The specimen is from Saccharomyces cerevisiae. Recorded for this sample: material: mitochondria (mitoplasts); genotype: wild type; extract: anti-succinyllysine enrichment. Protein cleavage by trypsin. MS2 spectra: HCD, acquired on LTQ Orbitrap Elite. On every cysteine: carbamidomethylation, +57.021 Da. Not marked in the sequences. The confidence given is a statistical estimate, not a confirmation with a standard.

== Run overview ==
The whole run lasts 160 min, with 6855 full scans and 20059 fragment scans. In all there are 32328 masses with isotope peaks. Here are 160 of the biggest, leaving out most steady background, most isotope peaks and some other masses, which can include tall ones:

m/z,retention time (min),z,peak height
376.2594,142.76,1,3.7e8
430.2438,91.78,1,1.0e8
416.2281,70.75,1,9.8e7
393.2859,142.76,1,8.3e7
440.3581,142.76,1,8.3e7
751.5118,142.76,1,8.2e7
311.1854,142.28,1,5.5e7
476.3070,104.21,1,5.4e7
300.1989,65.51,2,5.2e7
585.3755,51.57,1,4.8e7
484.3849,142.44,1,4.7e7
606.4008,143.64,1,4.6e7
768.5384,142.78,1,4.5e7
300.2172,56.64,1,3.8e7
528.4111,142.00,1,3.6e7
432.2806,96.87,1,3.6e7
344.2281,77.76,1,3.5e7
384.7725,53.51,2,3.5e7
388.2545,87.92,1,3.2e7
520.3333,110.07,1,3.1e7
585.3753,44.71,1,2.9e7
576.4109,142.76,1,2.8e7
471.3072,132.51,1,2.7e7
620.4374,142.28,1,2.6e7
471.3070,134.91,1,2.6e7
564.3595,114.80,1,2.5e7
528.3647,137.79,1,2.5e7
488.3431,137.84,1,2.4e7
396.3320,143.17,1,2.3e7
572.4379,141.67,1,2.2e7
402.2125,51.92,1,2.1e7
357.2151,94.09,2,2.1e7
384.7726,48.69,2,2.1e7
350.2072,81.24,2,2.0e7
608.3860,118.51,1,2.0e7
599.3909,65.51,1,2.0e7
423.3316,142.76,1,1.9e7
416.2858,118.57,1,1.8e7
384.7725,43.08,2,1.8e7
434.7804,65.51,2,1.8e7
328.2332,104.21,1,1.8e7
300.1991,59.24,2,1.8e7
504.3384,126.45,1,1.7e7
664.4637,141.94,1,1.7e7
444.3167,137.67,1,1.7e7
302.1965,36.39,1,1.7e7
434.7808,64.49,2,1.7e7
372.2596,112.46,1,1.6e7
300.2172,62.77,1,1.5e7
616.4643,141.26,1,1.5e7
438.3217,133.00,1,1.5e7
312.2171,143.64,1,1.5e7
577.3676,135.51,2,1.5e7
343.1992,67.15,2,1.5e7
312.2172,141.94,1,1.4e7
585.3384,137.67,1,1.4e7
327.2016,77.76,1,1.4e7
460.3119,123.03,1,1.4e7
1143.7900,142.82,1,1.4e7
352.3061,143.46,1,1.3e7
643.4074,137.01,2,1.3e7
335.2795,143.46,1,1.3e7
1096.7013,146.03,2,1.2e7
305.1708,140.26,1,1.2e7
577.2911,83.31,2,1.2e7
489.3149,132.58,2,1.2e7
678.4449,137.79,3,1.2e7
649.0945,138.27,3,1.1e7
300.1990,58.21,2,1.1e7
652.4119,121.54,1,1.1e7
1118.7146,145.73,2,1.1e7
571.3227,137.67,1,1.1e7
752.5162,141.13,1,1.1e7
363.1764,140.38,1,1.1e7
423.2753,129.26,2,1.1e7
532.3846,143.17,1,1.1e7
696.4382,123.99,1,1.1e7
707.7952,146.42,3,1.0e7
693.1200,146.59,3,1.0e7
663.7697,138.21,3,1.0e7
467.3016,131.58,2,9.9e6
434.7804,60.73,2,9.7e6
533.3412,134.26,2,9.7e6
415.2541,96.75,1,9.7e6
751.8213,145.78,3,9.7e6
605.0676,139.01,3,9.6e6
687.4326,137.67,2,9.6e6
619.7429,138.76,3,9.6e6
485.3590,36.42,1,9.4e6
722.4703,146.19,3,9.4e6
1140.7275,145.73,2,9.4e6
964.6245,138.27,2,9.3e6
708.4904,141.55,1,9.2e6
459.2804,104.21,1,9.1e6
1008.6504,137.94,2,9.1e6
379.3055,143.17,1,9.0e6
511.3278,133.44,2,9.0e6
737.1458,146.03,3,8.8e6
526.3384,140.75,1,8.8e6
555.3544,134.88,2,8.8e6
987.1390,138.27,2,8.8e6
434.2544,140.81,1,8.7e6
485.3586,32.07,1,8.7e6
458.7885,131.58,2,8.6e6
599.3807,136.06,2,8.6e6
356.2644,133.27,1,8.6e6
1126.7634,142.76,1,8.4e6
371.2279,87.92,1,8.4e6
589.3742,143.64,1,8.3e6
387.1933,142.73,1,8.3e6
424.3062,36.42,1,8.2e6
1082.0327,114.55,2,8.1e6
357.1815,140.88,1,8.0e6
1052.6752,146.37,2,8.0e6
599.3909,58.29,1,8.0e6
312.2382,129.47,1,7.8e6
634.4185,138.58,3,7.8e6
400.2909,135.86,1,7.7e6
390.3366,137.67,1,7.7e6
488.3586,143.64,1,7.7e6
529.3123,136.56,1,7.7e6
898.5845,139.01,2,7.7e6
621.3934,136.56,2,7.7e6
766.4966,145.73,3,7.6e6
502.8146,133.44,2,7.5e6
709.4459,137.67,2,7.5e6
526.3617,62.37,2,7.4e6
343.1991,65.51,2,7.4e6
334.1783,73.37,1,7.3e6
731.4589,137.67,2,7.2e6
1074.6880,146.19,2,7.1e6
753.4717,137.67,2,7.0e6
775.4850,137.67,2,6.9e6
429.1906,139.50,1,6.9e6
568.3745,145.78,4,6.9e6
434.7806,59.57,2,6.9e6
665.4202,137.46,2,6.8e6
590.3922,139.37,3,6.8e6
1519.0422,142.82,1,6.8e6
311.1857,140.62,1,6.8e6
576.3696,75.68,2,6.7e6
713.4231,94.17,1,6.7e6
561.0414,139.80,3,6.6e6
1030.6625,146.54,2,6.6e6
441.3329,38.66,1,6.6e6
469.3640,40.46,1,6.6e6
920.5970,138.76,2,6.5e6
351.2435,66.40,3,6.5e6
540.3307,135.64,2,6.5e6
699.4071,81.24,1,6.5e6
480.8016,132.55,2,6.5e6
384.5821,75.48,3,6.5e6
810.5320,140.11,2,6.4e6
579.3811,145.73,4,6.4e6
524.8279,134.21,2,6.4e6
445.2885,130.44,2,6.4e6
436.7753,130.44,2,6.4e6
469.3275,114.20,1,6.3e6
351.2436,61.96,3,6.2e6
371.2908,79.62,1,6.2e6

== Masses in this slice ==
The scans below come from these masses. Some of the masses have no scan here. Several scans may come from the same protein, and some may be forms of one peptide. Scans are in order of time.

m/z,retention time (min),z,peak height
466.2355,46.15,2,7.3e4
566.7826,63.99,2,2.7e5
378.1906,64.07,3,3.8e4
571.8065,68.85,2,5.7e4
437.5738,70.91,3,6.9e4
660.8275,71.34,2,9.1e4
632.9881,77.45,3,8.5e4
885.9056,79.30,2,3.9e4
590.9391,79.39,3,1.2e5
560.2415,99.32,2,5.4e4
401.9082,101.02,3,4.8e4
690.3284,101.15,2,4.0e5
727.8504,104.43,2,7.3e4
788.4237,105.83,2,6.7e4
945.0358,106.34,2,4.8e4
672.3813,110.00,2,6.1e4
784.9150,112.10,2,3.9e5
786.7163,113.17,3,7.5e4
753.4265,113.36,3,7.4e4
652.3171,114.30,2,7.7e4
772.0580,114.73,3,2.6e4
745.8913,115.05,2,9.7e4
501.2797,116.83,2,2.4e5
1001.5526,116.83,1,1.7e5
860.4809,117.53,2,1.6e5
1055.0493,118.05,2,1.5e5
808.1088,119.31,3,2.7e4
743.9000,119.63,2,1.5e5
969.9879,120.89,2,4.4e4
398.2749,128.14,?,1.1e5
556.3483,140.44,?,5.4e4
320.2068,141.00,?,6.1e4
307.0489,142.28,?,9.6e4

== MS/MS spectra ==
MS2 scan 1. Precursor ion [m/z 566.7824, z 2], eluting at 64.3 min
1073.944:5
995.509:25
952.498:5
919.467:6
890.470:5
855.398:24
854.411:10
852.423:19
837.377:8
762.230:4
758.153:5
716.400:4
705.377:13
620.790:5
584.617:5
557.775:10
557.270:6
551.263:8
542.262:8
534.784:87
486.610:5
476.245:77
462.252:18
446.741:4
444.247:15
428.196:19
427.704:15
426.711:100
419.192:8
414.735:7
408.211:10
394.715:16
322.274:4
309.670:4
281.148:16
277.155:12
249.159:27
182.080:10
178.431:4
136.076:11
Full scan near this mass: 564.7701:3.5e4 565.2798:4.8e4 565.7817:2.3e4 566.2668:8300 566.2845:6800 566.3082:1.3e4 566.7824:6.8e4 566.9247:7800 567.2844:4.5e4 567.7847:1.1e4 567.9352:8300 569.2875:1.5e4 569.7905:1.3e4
Best match: HNRPSIM(ox)VY
Probability: 0.98
Protein: Dihydroxy-acid dehydratase, mitochondrial (ILV3, P39522)
Assignments:
| m/z | ion |
|---|---|
| 136.076 | imm Y |
| 182.080 | y1 |
| 281.148 | y2 |
| 408.211 | b3 |
| 426.711 | b7^2 |
| 476.245 | b8^2 |
| 534.784 | parent-CH4SO^2 |
| 557.775 | parent-H2O^2 |
| 705.377 | b6 |
| 852.423 | b7 |
| 995.509 | y8 |

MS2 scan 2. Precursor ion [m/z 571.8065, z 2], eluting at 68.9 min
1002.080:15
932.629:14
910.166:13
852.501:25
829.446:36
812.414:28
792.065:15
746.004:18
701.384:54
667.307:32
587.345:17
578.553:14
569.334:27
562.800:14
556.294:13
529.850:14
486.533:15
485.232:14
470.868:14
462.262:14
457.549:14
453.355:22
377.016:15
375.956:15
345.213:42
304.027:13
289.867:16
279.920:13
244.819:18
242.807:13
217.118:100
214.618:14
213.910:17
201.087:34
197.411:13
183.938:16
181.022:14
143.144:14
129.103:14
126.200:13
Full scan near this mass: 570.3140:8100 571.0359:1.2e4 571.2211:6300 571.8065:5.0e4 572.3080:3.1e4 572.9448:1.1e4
Best match: EAIQNEIKPT
Probability: 0.99
Protein: Alanine aminotransferase, mitochondrial (ALT1, P52893)
Assignments:
| m/z | ion |
|---|---|
| 201.087 | b2 |
| 217.118 | y2 |
| 345.213 | y3 |
| 485.232 | int. IQNE |
| 562.800 | parent-H2O^2 |
| 569.334 | y5-H2O |
| 587.345 | y5 |
| 667.307 | b6-H2O |
| 701.384 | y6 |
| 812.414 | y7-NH3 |
| 829.446 | y7 |

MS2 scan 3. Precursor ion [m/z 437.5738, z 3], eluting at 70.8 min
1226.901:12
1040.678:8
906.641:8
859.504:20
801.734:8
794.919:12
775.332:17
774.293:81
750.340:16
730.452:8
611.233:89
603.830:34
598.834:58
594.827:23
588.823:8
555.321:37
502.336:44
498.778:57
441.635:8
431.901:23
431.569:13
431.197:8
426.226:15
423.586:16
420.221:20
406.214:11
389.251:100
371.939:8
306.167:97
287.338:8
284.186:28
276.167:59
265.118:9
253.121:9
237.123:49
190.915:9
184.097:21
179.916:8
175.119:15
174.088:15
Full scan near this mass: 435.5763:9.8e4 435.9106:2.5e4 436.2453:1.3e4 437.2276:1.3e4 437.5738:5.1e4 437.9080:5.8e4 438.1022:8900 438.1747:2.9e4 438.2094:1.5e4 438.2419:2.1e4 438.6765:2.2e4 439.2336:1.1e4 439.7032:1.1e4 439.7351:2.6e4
Best match: NSIHEK(succ)LITR
Probability: 0.99
Protein: Alanine aminotransferase, mitochondrial (ALT1, P52893)
Assignments:
| m/z | ion |
|---|---|
| 174.088 | a2 |
| 175.119 | y1 |
| 276.167 | y2 |
| 389.251 | y3 |
| 431.569 | parent-H2O^3 |
| 431.901 | parent-NH3^3 |
| 498.778 | y7^2 |
| 502.336 | y4 |
| 555.321 | y8^2 |
| 598.834 | y9^2 |
| 730.452 | y5 |

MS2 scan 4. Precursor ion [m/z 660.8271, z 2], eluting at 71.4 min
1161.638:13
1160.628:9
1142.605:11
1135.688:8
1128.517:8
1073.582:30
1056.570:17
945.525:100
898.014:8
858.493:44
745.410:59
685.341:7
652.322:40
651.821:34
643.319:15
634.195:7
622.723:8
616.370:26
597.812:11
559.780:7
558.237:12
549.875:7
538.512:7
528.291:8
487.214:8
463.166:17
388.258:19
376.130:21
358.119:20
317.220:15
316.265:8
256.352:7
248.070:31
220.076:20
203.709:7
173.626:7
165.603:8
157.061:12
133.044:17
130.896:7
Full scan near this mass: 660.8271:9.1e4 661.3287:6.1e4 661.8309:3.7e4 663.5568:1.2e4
Best match: CSQSIEK(succ)AGLK
Probability: 0.99
Protein: Dihydroxy-acid dehydratase, mitochondrial (ILV3, P39522)
Assignments:
| m/z | ion |
|---|---|
| 133.044 | a1 |
| 220.076 | a2 |
| 248.070 | b2 |
| 317.220 | y3 |
| 358.119 | b3-H2O |
| 376.130 | b3 |
| 388.258 | y4 |
| 463.166 | b4 |
| 528.291 | y9-H2O^2 |
| 558.237 | b5-H2O |
| 616.370 | y5 |
| 651.821 | parent-H2O^2 |
| 652.322 | parent-NH3^2 |
| 745.410 | y6 |
| 858.493 | y7 |
| 945.525 | y8 |
| 1056.570 | y9-NH3 |
| 1073.582 | y9 |
| 1142.605 | y10-H2O |
| 1160.628 | y10 |

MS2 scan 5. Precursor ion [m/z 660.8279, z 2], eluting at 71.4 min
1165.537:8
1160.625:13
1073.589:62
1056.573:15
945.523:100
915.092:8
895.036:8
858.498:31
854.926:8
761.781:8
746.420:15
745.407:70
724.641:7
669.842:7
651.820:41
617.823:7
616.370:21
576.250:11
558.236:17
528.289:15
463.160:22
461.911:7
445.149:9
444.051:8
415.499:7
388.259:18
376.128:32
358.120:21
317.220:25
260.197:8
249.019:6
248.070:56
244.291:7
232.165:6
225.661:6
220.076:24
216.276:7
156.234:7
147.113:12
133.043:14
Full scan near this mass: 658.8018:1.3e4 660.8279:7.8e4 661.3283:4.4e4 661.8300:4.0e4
Same precursor as scan 4 and at about the same time. Recurring here: that scan's y3, y4, y5, y6, y7, y8, y9 and y10.
Best match: CSQSIEK(succ)AGLK
Probability: 0.99
Protein: Dihydroxy-acid dehydratase, mitochondrial (ILV3, P39522)
Assignments:
| m/z | ion |
|---|---|
| 133.043 | a1 |
| 147.113 | y1 |
| 220.076 | a2 |
| 248.070 | b2 |
| 260.197 | y2 |
| 317.220 | y3 |
| 358.120 | b3-H2O |
| 376.128 | b3 |
| 388.259 | y4 |
| 445.149 | b4-H2O |
| 463.160 | b4 |
| 528.289 | y9-H2O^2 |
| 558.236 | b5-H2O |
| 576.250 | b5 |
| 616.370 | y5 |
| 651.820 | parent-H2O^2 |
| 745.407 | y6 |
| 858.498 | y7 |
| 945.523 | y8 |
| 1056.573 | y9-NH3 |
| 1073.589 | y9 |
| 1160.625 | y10 |

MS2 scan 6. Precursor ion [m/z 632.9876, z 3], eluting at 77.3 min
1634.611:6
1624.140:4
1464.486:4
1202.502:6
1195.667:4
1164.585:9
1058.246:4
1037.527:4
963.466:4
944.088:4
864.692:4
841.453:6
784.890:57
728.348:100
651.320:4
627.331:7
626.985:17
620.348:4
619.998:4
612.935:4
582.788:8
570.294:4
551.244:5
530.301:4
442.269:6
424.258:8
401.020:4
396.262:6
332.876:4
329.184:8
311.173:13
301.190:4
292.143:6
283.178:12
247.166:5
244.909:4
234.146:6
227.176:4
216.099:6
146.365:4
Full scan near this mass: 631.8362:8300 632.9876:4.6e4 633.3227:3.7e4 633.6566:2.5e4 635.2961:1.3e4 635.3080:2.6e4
Best match: GGTILPGHPTCGSSK(succ)ISK
Probability: 0.25
Close rivals: GGTILPGHPTCGSSKISK(succ) (0.15)
Protein: Dihydroxy-acid dehydratase, mitochondrial (ILV3, P39522), if the peptide is right
Assignments (top candidate):
| m/z | ion |
|---|---|
| 216.099 | b3 |
| 227.176 | int. IL |
| 234.146 | y2 |
| 292.143 | int. PGH |
| 301.190 | a4 |
| 311.173 | b4-H2O |
| 329.184 | b4 |
| 424.258 | b5-H2O |
| 442.269 | b5 |
| 582.788 | y10^2 |
| 626.985 | parent-H2O^3 |
| 651.320 | y11^2 |
| 728.348 | y13^2 |
| 784.890 | y14^2 |
| 841.453 | y15^2 |
| 1164.585 | y10 |

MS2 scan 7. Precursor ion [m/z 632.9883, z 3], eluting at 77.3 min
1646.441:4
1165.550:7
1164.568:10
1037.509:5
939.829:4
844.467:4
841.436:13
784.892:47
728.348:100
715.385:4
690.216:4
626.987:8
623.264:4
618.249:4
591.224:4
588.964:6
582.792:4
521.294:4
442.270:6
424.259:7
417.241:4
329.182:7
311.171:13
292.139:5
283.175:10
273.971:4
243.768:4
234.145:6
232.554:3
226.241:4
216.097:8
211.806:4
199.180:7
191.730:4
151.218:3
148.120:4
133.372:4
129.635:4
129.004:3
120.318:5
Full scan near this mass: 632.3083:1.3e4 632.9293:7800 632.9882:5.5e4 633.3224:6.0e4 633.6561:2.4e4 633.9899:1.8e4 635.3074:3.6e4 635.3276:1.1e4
Best match: GGTILPGHPTCGSSK(succ)ISK
Probability: 0.35
Close rivals: GGTILPGHPTCGSSKISK(succ) (0.05)
Protein: Dihydroxy-acid dehydratase, mitochondrial (ILV3, P39522), if the peptide is right
Assignments (top candidate):
| m/z | ion |
|---|---|
| 216.097 | b3 |
| 234.145 | y2 |
| 292.139 | int. PGH |
| 311.171 | b4-H2O |
| 329.182 | b4 |
| 424.259 | b5-H2O |
| 442.270 | b5 |
| 582.792 | y10^2 |
| 626.987 | parent-H2O^3 |
| 715.385 | b8-H2O |
| 728.348 | y13^2 |
| 784.892 | y14^2 |
| 841.436 | y15^2 |
| 1164.568 | y10 |

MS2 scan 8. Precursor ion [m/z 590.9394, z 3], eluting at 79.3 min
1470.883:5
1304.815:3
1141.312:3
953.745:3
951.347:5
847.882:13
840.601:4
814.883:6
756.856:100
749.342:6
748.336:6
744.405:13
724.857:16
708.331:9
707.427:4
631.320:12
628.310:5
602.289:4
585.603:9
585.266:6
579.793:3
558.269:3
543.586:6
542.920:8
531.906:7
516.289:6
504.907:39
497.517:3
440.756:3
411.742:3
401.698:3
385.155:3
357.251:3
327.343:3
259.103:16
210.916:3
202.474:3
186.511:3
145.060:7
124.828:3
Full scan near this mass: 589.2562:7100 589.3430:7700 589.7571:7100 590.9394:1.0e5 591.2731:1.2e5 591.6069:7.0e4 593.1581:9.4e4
Best match: SGNPCNM(ox)HLLDLNNR
Probability: 0.99
Protein: Dihydroxy-acid dehydratase, mitochondrial (ILV3, P39522)
Assignments:
| m/z | ion |
|---|---|
| 145.060 | b2 |
| 259.103 | b3 |
| 504.907 | y12^3 |
| 516.289 | y4 |
| 542.920 | y13^3 |
| 585.266 | parent-NH3^3 |
| 585.603 | parent-NH3^3+i |
| 628.310 | y10^2 |
| 631.320 | y5 |
| 708.331 | y11^2 |
| 724.857 | y12-CH4SO^2 |
| 744.405 | y6 |
| 748.336 | y12-NH3^2 |
| 756.856 | y12^2 |

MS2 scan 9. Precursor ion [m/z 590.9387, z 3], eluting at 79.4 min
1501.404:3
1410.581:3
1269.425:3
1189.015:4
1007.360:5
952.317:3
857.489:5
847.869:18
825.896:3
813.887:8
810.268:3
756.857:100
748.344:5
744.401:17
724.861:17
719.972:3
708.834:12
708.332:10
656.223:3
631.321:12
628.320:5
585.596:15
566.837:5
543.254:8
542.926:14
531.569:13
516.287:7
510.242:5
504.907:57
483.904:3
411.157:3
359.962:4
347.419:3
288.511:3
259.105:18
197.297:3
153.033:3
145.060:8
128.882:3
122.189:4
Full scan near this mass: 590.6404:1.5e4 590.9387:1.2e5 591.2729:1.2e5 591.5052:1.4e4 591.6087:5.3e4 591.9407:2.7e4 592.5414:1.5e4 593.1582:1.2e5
Same precursor as scan 8 and at about the same time. Shared peaks include that scan's y4, y5, y6, y10^2, y11^2, y12^2, y12^3 and y13^3.
Best match: SGNPCNM(ox)HLLDLNNR
Probability: 0.99
Protein: Dihydroxy-acid dehydratase, mitochondrial (ILV3, P39522)
Assignments:
| m/z | ion |
|---|---|
| 145.060 | b2 |
| 259.105 | b3 |
| 504.907 | y12^3 |
| 516.287 | y4 |
| 542.926 | y13^3 |
| 628.320 | y10^2 |
| 631.321 | y5 |
| 708.332 | y11^2 |
| 708.834 | y11^2+i |
| 724.861 | y12-CH4SO^2 |
| 744.401 | y6 |
| 748.344 | y12-NH3^2 |
| 756.857 | y12^2 |
| 813.887 | y13^2 |
| 857.489 | y7 |

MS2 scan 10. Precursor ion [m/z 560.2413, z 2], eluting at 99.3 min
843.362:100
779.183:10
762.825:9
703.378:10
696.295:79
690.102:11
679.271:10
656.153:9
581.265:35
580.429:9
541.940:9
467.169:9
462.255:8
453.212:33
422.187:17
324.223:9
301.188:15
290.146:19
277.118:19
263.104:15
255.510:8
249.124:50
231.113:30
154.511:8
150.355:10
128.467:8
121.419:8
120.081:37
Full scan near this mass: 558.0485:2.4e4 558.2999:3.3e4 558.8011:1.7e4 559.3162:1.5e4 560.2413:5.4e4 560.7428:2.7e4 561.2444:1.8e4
Best match: EFFDQYRD
Probability: 0.99
Protein: Alanine aminotransferase, mitochondrial (ALT1, P52893)
Assignments:
| m/z | ion |
|---|---|
| 120.081 | imm F |
| 249.124 | a2 |
| 263.104 | int. FD |
| 277.118 | b2 |
| 290.146 | y2 |
| 422.187 | y6^2 |
| 453.212 | y3 |
| 581.265 | y4 |
| 679.271 | y5-NH3 |
| 696.295 | y5 |
| 843.362 | y6 |

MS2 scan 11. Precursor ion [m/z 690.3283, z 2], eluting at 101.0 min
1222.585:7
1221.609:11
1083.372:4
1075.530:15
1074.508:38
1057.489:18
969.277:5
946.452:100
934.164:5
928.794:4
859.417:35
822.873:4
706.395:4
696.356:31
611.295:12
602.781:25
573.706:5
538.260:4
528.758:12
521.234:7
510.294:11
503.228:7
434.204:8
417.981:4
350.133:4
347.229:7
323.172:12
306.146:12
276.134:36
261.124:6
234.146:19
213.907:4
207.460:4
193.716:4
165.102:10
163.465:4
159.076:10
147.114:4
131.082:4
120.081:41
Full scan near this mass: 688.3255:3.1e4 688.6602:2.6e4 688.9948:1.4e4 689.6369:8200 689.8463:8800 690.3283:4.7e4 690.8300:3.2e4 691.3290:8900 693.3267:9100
Best match: SAFQSYGEYISK
Probability: 0.99
Protein: Dihydroxy-acid dehydratase, mitochondrial (ILV3, P39522)
Assignments:
| m/z | ion |
|---|---|
| 120.081 | imm F |
| 131.082 | a2 |
| 147.114 | y1 |
| 159.076 | b2 |
| 234.146 | y2 |
| 276.134 | int. FQ |
| 306.146 | b3 |
| 347.229 | y3 |
| 350.133 | int. YGE |
| 434.204 | b4 |
| 503.228 | b5-H2O |
| 510.294 | y4 |
| 521.234 | b5 |
| 528.758 | y9-H2O^2 |
| 602.781 | y10-NH3^2 |
| 611.295 | y10^2 |
| 696.356 | y6 |
| 859.417 | y7 |
| 946.452 | y8 |
| 1057.489 | y9-NH3 |
| 1074.508 | y9 |

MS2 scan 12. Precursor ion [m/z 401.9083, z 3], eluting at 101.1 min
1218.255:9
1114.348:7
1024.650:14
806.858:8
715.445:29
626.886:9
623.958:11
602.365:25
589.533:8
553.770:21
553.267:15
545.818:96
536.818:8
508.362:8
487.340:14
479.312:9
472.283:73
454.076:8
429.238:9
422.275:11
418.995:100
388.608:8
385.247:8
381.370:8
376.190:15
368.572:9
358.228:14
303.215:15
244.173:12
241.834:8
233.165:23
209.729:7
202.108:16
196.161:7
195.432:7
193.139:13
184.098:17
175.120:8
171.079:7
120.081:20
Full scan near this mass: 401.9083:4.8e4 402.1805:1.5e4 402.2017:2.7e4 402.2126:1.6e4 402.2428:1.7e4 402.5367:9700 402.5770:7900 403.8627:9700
Best match: LFK(succ)LDAIKR
Probability: 0.99
Protein: Alanine aminotransferase, mitochondrial (ALT1, P52893)
Assignments:
| m/z | ion |
|---|---|
| 120.081 | imm F |
| 175.120 | y1 |
| 233.165 | a2 |
| 244.173 | y4^2 |
| 303.215 | y2 |
| 358.228 | y6^2 |
| 376.190 | int. FK(succ) |
| 472.283 | y7^2 |
| 487.340 | y4 |
| 536.818 | y8-H2O^2 |
| 545.818 | y8^2 |
| 602.365 | b4 |
| 715.445 | y6 |

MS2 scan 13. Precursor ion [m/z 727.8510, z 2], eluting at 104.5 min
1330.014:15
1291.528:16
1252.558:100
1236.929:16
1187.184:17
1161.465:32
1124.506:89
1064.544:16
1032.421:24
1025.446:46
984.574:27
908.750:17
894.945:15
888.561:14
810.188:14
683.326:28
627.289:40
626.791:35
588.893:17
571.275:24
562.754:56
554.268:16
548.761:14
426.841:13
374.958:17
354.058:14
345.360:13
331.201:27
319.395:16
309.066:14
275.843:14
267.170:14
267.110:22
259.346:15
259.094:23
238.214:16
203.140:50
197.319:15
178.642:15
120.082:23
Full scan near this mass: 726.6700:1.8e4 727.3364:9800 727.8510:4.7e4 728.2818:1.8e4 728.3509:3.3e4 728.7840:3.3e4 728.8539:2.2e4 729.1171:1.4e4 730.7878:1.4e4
Best match: EHPGK(succ)FDNVQLA
Probability: 0.40
Protein: Alanine aminotransferase, mitochondrial (ALT1, P52893), if the peptide is right
Assignments:
| m/z | ion |
|---|---|
| 120.082 | imm F |
| 203.140 | y2 |
| 267.110 | b2 |
| 331.201 | y3 |
| 562.754 | b9^2 |
| 626.791 | b10^2 |
| 627.289 | b10^2+i |
| 683.326 | b11^2 |
| 1025.446 | b8 |
| 1124.506 | b9 |
| 1252.558 | b10 |

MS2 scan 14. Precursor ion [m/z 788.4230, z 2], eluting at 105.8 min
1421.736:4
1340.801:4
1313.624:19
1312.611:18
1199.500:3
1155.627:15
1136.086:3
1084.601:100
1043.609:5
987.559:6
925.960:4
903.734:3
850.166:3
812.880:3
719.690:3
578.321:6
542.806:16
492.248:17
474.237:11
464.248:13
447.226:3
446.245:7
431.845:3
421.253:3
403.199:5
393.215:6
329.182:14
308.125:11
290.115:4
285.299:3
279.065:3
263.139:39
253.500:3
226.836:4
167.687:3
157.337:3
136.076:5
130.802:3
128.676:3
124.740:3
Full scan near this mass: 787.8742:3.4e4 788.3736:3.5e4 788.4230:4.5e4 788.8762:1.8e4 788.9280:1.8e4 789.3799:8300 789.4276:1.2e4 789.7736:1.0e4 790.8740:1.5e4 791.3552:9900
Best match: YGSLAPGGAVGKITGK(succ)
Probability: 0.35
Protein: Dihydroxy-acid dehydratase, mitochondrial (ILV3, P39522), if the peptide is right
Assignments:
| m/z | ion |
|---|---|
| 136.076 | imm Y |
| 290.115 | b3-H2O |
| 308.125 | b3 |
| 329.182 | int. GSLA |
| 403.199 | b4-H2O |
| 464.248 | a5 |
| 474.237 | b5-H2O |
| 492.248 | b5 |
| 542.806 | y11^2 |
| 578.321 | y12^2 |
| 987.559 | y10 |
| 1084.601 | y11 |
| 1155.627 | y12 |

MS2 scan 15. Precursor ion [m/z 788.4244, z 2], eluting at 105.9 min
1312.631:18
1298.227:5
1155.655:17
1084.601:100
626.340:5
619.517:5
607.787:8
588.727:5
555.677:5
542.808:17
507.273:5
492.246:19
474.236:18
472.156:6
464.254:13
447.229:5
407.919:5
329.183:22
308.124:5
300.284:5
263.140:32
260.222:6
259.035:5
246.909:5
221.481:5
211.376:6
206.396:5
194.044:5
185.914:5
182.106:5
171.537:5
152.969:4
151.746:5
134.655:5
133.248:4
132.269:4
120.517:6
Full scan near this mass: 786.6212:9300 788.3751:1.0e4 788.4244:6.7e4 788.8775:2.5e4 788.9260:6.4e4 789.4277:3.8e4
Best match: YGSLAPGGAVGK(succ)ITGK
Probability: 0.25
Close rivals: YGSLAPGGAVGKITGK(succ) (0.15)
Protein: Dihydroxy-acid dehydratase, mitochondrial (ILV3, P39522), if the peptide is right
Assignments (top candidate):
| m/z | ion |
|---|---|
| 308.124 | b3 |
| 329.183 | int. GSLA |
| 464.254 | a5 |
| 474.236 | b5-H2O |
| 492.246 | b5 |
| 542.808 | y11^2 |
| 1084.601 | y11 |
| 1155.655 | y12 |

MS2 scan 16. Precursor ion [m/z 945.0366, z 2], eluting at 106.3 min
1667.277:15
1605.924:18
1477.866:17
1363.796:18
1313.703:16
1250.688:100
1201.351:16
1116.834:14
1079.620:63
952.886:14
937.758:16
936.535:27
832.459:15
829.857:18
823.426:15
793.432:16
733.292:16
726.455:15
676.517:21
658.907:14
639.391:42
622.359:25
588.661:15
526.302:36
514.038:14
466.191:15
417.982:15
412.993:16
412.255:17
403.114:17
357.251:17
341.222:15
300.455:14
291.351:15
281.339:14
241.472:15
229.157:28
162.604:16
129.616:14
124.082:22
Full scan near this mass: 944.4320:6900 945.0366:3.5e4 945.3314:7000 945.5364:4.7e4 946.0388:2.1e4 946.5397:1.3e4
Best match: IINANIGNPQQLQQKPL
Probability: 0.99
Protein: Alanine aminotransferase, mitochondrial (ALT1, P52893)
Assignments:
| m/z | ion |
|---|---|
| 229.157 | y2 |
| 341.222 | b3 |
| 357.251 | y3 |
| 412.255 | b4 |
| 526.302 | b5 |
| 622.359 | b6-NH3 |
| 639.391 | b6 |
| 726.455 | y6 |
| 793.432 | b8-NH3 |
| 823.426 | y15-NH3^2 |
| 936.535 | parent-NH3^2 |
| 1079.620 | y9 |
| 1250.688 | y11 |
| 1363.796 | y12 |

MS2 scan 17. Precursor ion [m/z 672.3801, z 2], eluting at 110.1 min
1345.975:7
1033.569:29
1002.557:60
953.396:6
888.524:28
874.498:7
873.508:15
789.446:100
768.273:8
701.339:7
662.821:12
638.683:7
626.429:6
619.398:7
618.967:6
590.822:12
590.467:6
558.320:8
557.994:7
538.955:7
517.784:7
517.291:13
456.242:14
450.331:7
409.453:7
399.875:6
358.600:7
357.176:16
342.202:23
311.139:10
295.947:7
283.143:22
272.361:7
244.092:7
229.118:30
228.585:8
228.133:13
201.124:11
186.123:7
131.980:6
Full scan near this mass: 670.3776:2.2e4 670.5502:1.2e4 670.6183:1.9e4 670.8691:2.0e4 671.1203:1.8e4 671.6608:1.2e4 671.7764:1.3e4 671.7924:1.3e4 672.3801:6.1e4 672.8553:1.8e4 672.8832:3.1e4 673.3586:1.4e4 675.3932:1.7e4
Best match: DLINVGGTQSVIK
Probability: 0.75
Protein: Dihydroxy-acid dehydratase, mitochondrial (ILV3, P39522), if the peptide is right
Assignments:
| m/z | ion |
|---|---|
| 201.124 | a2 |
| 228.133 | int. IN |
| 229.118 | b2 |
| 342.202 | b3 |
| 456.242 | b4 |
| 558.320 | y11^2 |
| 789.446 | y8 |
| 1002.557 | y10 |

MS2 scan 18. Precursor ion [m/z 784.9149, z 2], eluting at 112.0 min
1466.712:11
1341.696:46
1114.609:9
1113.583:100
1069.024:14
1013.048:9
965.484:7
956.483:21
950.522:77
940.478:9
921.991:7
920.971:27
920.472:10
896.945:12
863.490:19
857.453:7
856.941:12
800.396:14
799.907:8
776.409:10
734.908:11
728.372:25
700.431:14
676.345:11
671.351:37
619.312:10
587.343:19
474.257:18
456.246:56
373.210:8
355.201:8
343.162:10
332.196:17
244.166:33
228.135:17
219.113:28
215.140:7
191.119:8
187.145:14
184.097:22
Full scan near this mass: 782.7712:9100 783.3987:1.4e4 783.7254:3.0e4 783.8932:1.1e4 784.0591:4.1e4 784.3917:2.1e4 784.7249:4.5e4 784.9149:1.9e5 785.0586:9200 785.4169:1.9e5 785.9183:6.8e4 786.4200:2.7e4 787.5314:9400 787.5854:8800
Best match: LNK(succ)YSYIITEPK
Probability: 0.99
Protein: Dihydroxy-acid dehydratase, mitochondrial (ILV3, P39522)
Assignments:
| m/z | ion |
|---|---|
| 187.145 | int. IT-CO |
| 215.140 | int. IT |
| 228.135 | b2 |
| 244.166 | y2 |
| 343.162 | int. NK(succ) |
| 355.201 | y3-H2O |
| 373.210 | y3 |
| 456.246 | b3 |
| 474.257 | y4 |
| 587.343 | y5 |
| 619.312 | b4 |
| 671.351 | y10^2 |
| 700.431 | y6 |
| 728.372 | y11^2 |
| 776.409 | parent-NH3^2 |
| 863.490 | y7 |
| 950.522 | y8 |
| 1113.583 | y9 |
| 1341.696 | y10 |

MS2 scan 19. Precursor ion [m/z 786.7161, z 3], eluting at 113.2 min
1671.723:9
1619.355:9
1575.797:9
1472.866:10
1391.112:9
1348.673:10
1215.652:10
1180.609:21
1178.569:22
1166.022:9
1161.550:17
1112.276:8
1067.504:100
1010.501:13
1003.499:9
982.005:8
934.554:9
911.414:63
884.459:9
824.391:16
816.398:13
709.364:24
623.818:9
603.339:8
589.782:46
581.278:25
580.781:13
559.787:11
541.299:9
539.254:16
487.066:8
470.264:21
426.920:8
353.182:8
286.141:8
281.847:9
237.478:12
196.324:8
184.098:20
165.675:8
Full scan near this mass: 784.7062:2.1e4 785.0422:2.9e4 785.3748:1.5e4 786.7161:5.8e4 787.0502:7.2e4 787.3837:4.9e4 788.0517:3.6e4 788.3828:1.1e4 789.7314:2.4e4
Best match: AGLK(succ)AM(ox)QFNTIGVSDGISM(ox)GTK
Probability: 0.90
Protein: Dihydroxy-acid dehydratase, mitochondrial (ILV3, P39522)
Assignments:
| m/z | ion |
|---|---|
| 286.141 | int. DGI |
| 470.264 | b4 |
| 539.254 | y5 |
| 541.299 | b5 |
| 580.781 | b10-H2O^2 |
| 581.278 | b10-NH3^2 |
| 589.782 | b10^2 |
| 709.364 | y7 |
| 816.398 | b7 |
| 824.391 | y8 |
| 911.414 | y9 |
| 1010.501 | y10 |
| 1067.504 | y11 |
| 1161.550 | b10-NH3 |
| 1178.569 | b10 |
| 1180.609 | y12 |
| 1348.673 | b12 |

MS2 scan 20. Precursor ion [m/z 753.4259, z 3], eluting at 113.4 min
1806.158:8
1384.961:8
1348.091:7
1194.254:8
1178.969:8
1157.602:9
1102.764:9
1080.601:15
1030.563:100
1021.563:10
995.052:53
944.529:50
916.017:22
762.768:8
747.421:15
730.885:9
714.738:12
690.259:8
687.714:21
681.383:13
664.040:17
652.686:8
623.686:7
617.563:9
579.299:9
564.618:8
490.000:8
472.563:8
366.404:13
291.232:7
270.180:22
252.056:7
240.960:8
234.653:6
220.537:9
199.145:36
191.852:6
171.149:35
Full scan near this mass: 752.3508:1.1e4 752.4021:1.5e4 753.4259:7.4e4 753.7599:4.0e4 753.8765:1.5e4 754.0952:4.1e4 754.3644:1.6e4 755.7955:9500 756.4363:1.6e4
Best match: VVATGGSTNAVLHLVAVAHSAGVK
Probability: 0.60
Protein: Dihydroxy-acid dehydratase, mitochondrial (ILV3, P39522), if the peptide is right
Assignments:
| m/z | ion |
|---|---|
| 171.149 | a2 |
| 199.145 | b2 |
| 270.180 | b3 |
| 747.421 | parent-H2O^3 |
| 916.017 | y19^2 |
| 944.529 | y20^2 |
| 995.052 | y21^2 |
| 1021.563 | y22-H2O^2 |
| 1030.563 | y22^2 |

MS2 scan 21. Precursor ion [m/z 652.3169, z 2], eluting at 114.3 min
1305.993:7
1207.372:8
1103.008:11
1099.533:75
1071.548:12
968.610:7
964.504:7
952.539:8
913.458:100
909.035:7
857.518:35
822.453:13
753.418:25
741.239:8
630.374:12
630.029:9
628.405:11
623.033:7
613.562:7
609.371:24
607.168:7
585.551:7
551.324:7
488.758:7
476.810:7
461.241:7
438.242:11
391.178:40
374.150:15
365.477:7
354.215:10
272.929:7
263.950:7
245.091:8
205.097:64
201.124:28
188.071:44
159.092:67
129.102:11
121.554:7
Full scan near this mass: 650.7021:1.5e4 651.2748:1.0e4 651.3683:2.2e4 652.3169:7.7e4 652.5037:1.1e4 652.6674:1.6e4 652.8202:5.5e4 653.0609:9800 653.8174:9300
Best match: KPQVGVGSCWW
Probability: 0.99
Protein: Dihydroxy-acid dehydratase, mitochondrial (ILV3, P39522)
Assignments:
| m/z | ion |
|---|---|
| 159.092 | imm W |
| 205.097 | y1 |
| 354.215 | b3 |
| 391.178 | y2 |
| 609.371 | b6 |
| 753.418 | b8 |
| 913.458 | b9 |
| 1099.533 | b10 |

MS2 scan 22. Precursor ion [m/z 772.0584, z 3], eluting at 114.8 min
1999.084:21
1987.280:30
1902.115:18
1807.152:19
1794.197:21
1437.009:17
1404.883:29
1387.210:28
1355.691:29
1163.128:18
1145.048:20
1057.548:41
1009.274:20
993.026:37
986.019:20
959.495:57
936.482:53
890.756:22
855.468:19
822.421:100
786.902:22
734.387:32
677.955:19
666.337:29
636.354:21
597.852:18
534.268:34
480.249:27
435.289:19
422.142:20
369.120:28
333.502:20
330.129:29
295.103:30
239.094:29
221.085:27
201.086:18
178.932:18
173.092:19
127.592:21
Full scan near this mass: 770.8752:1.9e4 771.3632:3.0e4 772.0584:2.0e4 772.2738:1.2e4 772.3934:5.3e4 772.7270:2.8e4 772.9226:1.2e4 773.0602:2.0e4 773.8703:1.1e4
Best match: AEELK(succ)AQLEKDPQSLPFDR
Probability: 0.99
Protein: Alanine aminotransferase, mitochondrial (ALT1, P52893)
Assignments:
| m/z | ion |
|---|---|
| 173.092 | a2 |
| 201.086 | b2 |
| 330.129 | b3 |
| 480.249 | y8^2 |
| 534.268 | y4 |
| 666.337 | y11^2 |
| 734.387 | y6 |
| 786.902 | y13^2 |
| 822.421 | y14^2 |
| 936.482 | y15^2 |
| 959.495 | y8 |
| 993.026 | y16^2 |
| 1057.548 | y17^2 |
| 1355.691 | b11 |

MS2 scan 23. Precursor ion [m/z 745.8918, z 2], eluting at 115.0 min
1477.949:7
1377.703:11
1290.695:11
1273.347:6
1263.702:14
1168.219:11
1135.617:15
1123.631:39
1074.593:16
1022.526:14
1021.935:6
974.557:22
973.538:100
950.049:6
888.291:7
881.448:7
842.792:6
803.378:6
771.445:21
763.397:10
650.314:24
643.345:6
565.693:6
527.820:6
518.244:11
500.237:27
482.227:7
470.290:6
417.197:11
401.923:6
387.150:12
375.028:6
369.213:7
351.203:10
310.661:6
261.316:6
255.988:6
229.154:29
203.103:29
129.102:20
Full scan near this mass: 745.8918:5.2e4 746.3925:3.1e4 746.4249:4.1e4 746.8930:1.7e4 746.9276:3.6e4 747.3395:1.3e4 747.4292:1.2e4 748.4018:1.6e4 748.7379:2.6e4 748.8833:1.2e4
Best match: ISDTTPLIGDFKPS
Probability: 0.90
Protein: Dihydroxy-acid dehydratase, mitochondrial (ILV3, P39522)
Assignments:
| m/z | ion |
|---|---|
| 203.103 | y2 |
| 417.197 | b4 |
| 500.237 | b5-H2O |
| 518.244 | b5 |
| 643.345 | int. PLIGDF |
| 650.314 | y6 |
| 763.397 | y7 |
| 973.538 | y9 |
| 1074.593 | y10 |
| 1377.703 | y13 |

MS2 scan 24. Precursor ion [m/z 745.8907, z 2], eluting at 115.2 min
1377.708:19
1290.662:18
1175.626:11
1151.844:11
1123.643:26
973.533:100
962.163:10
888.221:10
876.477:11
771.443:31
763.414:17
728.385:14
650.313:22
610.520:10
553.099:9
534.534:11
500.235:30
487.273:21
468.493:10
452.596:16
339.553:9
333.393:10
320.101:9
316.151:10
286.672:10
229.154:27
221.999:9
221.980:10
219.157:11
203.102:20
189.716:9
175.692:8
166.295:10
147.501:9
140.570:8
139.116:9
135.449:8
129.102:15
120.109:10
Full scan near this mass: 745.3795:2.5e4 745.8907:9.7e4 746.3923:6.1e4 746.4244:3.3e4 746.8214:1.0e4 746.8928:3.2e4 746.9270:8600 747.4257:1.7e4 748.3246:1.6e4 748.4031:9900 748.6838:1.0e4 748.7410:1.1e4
The same precursor as scan 23 and at about the same time. The peaks in common include that scan's y2, y6, y9 and y13.
Best match: ISDTTPLIGDFKPS
Probability: 0.99
Protein: Dihydroxy-acid dehydratase, mitochondrial (ILV3, P39522)
Assignments:
| m/z | ion |
|---|---|
| 203.102 | y2 |
| 316.151 | b3 |
| 487.273 | y9^2 |
| 500.235 | b5-H2O |
| 650.313 | y6 |
| 728.385 | b7 |
| 876.477 | y8 |
| 973.533 | y9 |
| 1175.626 | y11 |
| 1290.662 | y12 |
| 1377.708 | y13 |

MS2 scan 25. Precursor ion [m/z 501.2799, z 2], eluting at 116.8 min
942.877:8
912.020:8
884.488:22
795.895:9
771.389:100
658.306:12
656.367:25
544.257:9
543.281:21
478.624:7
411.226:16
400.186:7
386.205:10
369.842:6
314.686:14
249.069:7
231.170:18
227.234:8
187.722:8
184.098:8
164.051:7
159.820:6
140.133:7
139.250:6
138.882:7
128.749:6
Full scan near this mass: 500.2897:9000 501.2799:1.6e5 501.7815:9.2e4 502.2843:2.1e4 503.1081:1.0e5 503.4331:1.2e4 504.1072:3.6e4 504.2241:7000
Best match: ISK(succ)NIDIV
Probability: 0.90
Protein: Dihydroxy-acid dehydratase, mitochondrial (ILV3, P39522)
Assignments:
| m/z | ion |
|---|---|
| 231.170 | y2 |
| 386.205 | b6^2 |
| 411.226 | b3-H2O |
| 543.281 | b4 |
| 656.367 | b5 |
| 771.389 | b6 |
| 884.488 | b7 |

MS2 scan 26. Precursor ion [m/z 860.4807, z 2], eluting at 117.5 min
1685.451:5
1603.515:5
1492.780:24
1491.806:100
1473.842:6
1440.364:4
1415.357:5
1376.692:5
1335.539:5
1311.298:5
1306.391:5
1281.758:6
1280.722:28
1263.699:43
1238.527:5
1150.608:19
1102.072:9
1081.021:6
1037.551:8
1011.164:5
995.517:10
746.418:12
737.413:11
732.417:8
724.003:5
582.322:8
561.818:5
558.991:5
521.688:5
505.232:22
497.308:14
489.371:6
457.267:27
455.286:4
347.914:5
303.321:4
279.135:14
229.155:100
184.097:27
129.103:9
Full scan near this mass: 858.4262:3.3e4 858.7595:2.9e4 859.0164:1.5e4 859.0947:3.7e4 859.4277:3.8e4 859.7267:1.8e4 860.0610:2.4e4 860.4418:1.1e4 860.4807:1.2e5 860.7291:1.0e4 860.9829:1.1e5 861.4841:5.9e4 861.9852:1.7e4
Best match: KAPSLPEGQEIIK(succ)PL
Probability: 0.40
Protein: Dihydroxy-acid dehydratase, mitochondrial (ILV3, P39522), if the peptide is right
Assignments:
| m/z | ion |
|---|---|
| 229.155 | y2 |
| 455.286 | int. IIK(succ) |
| 457.267 | y3 |
| 497.308 | b5 |
| 1150.608 | b11 |
| 1263.699 | b12 |
| 1491.806 | b13 |

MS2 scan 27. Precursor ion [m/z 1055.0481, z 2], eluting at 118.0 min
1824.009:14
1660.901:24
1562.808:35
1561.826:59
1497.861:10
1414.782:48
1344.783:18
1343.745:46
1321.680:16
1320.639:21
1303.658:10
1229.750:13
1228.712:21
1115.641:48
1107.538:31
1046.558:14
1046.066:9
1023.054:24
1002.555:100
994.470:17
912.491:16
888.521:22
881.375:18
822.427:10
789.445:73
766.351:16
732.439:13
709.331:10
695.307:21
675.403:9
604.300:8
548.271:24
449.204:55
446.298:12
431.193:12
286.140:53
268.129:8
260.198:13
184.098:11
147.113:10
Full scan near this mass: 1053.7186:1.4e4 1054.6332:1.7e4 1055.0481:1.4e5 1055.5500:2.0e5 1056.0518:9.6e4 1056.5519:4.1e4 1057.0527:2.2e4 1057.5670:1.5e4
Best match: GK(succ)YVM(ox)ADLINVGGTQSVIK
Probability: 0.90
Protein: Dihydroxy-acid dehydratase, mitochondrial (ILV3, P39522)
Assignments:
| m/z | ion |
|---|---|
| 147.113 | y1 |
| 260.198 | y2 |
| 268.129 | b2-H2O |
| 286.140 | b2 |
| 431.193 | b3-H2O |
| 446.298 | y4 |
| 449.204 | b3 |
| 548.271 | b4 |
| 675.403 | y6 |
| 695.307 | b5 |
| 709.331 | b13-NH3^2 |
| 732.439 | y7 |
| 766.351 | b6 |
| 789.445 | y8 |
| 822.427 | y16-NH3^2 |
| 881.375 | b7 |
| 888.521 | y9 |
| 912.491 | y17^2 |
| 994.470 | b8 |
| 1002.555 | y10 |
| 1023.054 | parent-CH4SO^2 |
| 1107.538 | b9 |
| 1115.641 | y11 |
| 1228.712 | y12 |
| 1320.639 | b11 |
| 1343.745 | y13 |
| 1414.782 | y14 |
| 1561.826 | y15 |
| 1660.901 | y16 |

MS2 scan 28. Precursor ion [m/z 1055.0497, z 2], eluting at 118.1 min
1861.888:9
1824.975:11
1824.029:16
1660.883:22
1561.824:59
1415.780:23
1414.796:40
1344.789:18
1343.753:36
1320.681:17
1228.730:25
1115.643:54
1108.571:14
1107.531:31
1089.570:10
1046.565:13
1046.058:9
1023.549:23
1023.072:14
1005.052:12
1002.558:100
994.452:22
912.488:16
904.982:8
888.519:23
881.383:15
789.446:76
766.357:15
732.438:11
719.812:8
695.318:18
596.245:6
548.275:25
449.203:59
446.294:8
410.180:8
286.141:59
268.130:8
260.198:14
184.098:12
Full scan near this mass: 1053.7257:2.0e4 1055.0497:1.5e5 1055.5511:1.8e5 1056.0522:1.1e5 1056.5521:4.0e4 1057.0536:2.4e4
The same precursor as scan 27 and at about the same time. The peaks in common include that scan's y10, y11, y12, y13, y14, y15, y16 and y17^2.
Best match: GK(succ)YVM(ox)ADLINVGGTQSVIK
Probability: 0.90
Protein: Dihydroxy-acid dehydratase, mitochondrial (ILV3, P39522)
Assignments:
| m/z | ion |
|---|---|
| 260.198 | y2 |
| 268.130 | b2-H2O |
| 286.141 | b2 |
| 446.294 | y4 |
| 449.203 | b3 |
| 548.275 | b4 |
| 695.318 | b5 |
| 732.438 | y7 |
| 766.357 | b6 |
| 789.446 | y8 |
| 881.383 | b7 |
| 888.519 | y9 |
| 912.488 | y17^2 |
| 994.452 | b8 |
| 1002.558 | y10 |
| 1046.058 | parent-H2O^2 |
| 1046.565 | parent-H2O^2+i |
| 1107.531 | b9 |
| 1115.643 | y11 |
| 1228.730 | y12 |
| 1343.753 | y13 |
| 1414.796 | y14 |
| 1561.824 | y15 |
| 1660.883 | y16 |

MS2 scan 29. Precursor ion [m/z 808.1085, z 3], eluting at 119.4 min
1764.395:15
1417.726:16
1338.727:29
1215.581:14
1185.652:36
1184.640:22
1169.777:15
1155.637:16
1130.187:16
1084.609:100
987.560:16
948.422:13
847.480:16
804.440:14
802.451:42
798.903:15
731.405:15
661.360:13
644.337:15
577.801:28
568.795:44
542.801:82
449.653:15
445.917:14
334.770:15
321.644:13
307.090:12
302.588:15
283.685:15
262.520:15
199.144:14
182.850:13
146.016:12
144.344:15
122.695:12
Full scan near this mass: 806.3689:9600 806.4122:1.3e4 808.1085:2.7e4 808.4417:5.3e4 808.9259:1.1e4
Best match: ANGHLQILYGSLAPGGAVGKITGK(succ)
Probability: 0.45
Close rivals: ANGHLQILYGSLAPGGAVGK(succ)ITGK (0.15)
Protein: Dihydroxy-acid dehydratase, mitochondrial (ILV3, P39522), if the peptide is right
Assignments (top candidate):
| m/z | ion |
|---|---|
| 542.801 | y11^2 |
| 568.795 | b11-H2O^2 |
| 577.801 | b11^2 |
| 661.360 | b13-NH3^2 |
| 847.480 | b8 |
| 987.560 | y10 |
| 1084.609 | y11 |
| 1155.637 | y12 |
| 1338.727 | b13 |

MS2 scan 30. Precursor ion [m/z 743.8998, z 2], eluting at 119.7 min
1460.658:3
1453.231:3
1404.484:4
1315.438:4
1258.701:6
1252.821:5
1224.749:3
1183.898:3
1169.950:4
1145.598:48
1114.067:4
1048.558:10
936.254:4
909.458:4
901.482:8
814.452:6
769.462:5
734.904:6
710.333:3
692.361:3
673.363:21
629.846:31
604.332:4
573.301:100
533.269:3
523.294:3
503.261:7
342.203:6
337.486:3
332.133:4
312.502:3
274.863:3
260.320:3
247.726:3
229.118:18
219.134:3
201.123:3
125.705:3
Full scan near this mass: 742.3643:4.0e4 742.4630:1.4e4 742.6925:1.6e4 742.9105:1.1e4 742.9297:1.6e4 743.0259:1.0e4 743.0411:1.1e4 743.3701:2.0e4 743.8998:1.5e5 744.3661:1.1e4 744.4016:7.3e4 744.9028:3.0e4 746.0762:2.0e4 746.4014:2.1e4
Best match: IDLPFK(succ)AVQEAR
Probability: 0.99
Protein: Alanine aminotransferase, mitochondrial (ALT1, P52893)
Assignments:
| m/z | ion |
|---|---|
| 201.123 | a2 |
| 229.118 | b2 |
| 342.203 | b3 |
| 503.261 | y4 |
| 573.301 | y9^2 |
| 629.846 | y10^2 |
| 673.363 | y6 |
| 734.904 | parent-H2O^2 |
| 901.482 | y7 |
| 1048.558 | y8 |
| 1145.598 | y9 |
| 1258.701 | y10 |

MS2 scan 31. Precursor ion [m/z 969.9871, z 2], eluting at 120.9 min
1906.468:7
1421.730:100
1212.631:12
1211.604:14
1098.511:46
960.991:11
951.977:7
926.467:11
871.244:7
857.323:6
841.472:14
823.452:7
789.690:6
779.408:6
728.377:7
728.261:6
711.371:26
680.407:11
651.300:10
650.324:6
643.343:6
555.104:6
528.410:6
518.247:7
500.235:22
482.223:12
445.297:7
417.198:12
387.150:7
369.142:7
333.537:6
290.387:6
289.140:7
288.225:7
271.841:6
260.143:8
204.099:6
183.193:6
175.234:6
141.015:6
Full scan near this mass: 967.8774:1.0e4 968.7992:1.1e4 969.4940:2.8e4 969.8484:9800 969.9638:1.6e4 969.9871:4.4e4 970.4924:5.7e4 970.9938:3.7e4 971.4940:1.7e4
Best match: ISDTTPLIGDFKPSGK(succ)Y
Probability: 0.40
Protein: Dihydroxy-acid dehydratase, mitochondrial (ILV3, P39522), if the peptide is right
Assignments:
| m/z | ion |
|---|---|
| 417.198 | b4 |
| 500.235 | b5-H2O |
| 518.247 | b5 |
| 643.343 | int. PLIGDF |
| 651.300 | y5 |
| 711.371 | y12^2 |
| 728.377 | b7 |
| 779.408 | y6 |
| 823.452 | b8-H2O |
| 841.472 | b8 |
| 926.467 | y7 |
| 960.991 | parent-H2O^2 |
| 1098.511 | y9 |
| 1211.604 | y10 |
| 1421.730 | y12 |

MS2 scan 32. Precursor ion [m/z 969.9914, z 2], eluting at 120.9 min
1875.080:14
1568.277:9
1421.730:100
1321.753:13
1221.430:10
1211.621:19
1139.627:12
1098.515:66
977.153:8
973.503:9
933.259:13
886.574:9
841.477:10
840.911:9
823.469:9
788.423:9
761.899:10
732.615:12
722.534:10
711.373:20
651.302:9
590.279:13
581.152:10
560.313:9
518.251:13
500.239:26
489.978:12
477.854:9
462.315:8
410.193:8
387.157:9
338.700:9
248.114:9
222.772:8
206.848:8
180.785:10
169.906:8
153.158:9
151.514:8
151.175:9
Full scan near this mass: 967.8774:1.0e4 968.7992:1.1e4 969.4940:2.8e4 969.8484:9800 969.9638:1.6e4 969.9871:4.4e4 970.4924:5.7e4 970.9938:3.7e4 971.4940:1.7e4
Best match: ISDTTPLIGDFKPSGK(succ)Y
Probability: 0.40
Protein: Dihydroxy-acid dehydratase, mitochondrial (ILV3, P39522), if the peptide is right
Assignments:
| m/z | ion |
|---|---|
| 410.193 | y2 |
| 500.239 | b5-H2O |
| 518.251 | b5 |
| 651.302 | y5 |
| 711.373 | y12^2 |
| 761.899 | y13^2 |
| 823.469 | b8-H2O |
| 841.477 | b8 |
| 1098.515 | y9 |
| 1421.730 | y12 |

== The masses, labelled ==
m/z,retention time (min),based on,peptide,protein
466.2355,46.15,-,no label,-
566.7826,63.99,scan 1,HNRPSIM(ox)VY,ILV3
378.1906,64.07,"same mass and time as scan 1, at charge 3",HNRPSIM(ox)VY,ILV3
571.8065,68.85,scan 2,EAIQNEIKPT,ALT1
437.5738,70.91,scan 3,NSIHEK(succ)LITR,ALT1
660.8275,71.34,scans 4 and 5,CSQSIEK(succ)AGLK,ILV3
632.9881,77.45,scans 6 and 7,GGTILPGHPTCGSSK(succ)ISK (only a guess),"ILV3, if the peptide is right"
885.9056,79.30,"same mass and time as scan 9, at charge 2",SGNPCNM(ox)HLLDLNNR,ILV3
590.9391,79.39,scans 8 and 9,SGNPCNM(ox)HLLDLNNR,ILV3
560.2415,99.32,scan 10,EFFDQYRD,ALT1
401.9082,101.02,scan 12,LFK(succ)LDAIKR,ALT1
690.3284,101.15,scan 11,SAFQSYGEYISK,ILV3
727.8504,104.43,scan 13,EHPGK(succ)FDNVQLA (only a guess),"ALT1, if the peptide is right"
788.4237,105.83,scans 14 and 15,YGSLAPGGAVGKITGK(succ) (only a guess),"ILV3, if the peptide is right"
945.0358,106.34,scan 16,IINANIGNPQQLQQKPL,ALT1
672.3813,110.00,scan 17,DLINVGGTQSVIK (uncertain),"ILV3, if the peptide is right"
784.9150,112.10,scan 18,LNK(succ)YSYIITEPK,ILV3
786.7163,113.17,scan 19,AGLK(succ)AM(ox)QFNTIGVSDGISM(ox)GTK,ILV3
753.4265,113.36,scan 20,VVATGGSTNAVLHLVAVAHSAGVK (uncertain),"ILV3, if the peptide is right"
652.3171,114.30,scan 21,KPQVGVGSCWW,ILV3
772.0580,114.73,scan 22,AEELK(succ)AQLEKDPQSLPFDR,ALT1
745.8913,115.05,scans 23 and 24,ISDTTPLIGDFKPS,ILV3
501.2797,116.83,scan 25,ISK(succ)NIDIV,ILV3
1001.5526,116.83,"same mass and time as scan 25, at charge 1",ISK(succ)NIDIV,ILV3
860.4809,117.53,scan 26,KAPSLPEGQEIIK(succ)PL (only a guess),"ILV3, if the peptide is right"
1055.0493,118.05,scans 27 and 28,GK(succ)YVM(ox)ADLINVGGTQSVIK,ILV3
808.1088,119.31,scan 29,ANGHLQILYGSLAPGGAVGKITGK(succ) (only a guess),"ILV3, if the peptide is right"
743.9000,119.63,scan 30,IDLPFK(succ)AVQEAR,ALT1
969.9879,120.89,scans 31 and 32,ISDTTPLIGDFKPSGK(succ)Y (only a guess),"ILV3, if the peptide is right"
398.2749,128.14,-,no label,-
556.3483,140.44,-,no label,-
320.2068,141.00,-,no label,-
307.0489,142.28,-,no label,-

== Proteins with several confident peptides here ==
- Scans 1, 4, 5, 8, 9, 11, 18, 19, 21, 23, 24, 25, 27 and 28: 10 peptides of Dihydroxy-acid dehydratase, mitochondrial (ILV3, P39522). These scans cover residues 23-34, 55-109, 157-165, 181-200 and 323-355 of its 585 residues. Scans 6, 7, 14, 15, 17, 20, 26, 29, 31 and 32 may belong here too.
- Scans 2, 3, 10, 12, 16, 22 and 30: 7 peptides of Alanine aminotransferase, mitochondrial (ALT1, P52893). These scans cover residues 135-170, 198-206, 322-331, 478-487, 516-527 and 585-592 of its 592 residues. Scan 13 may belong here too.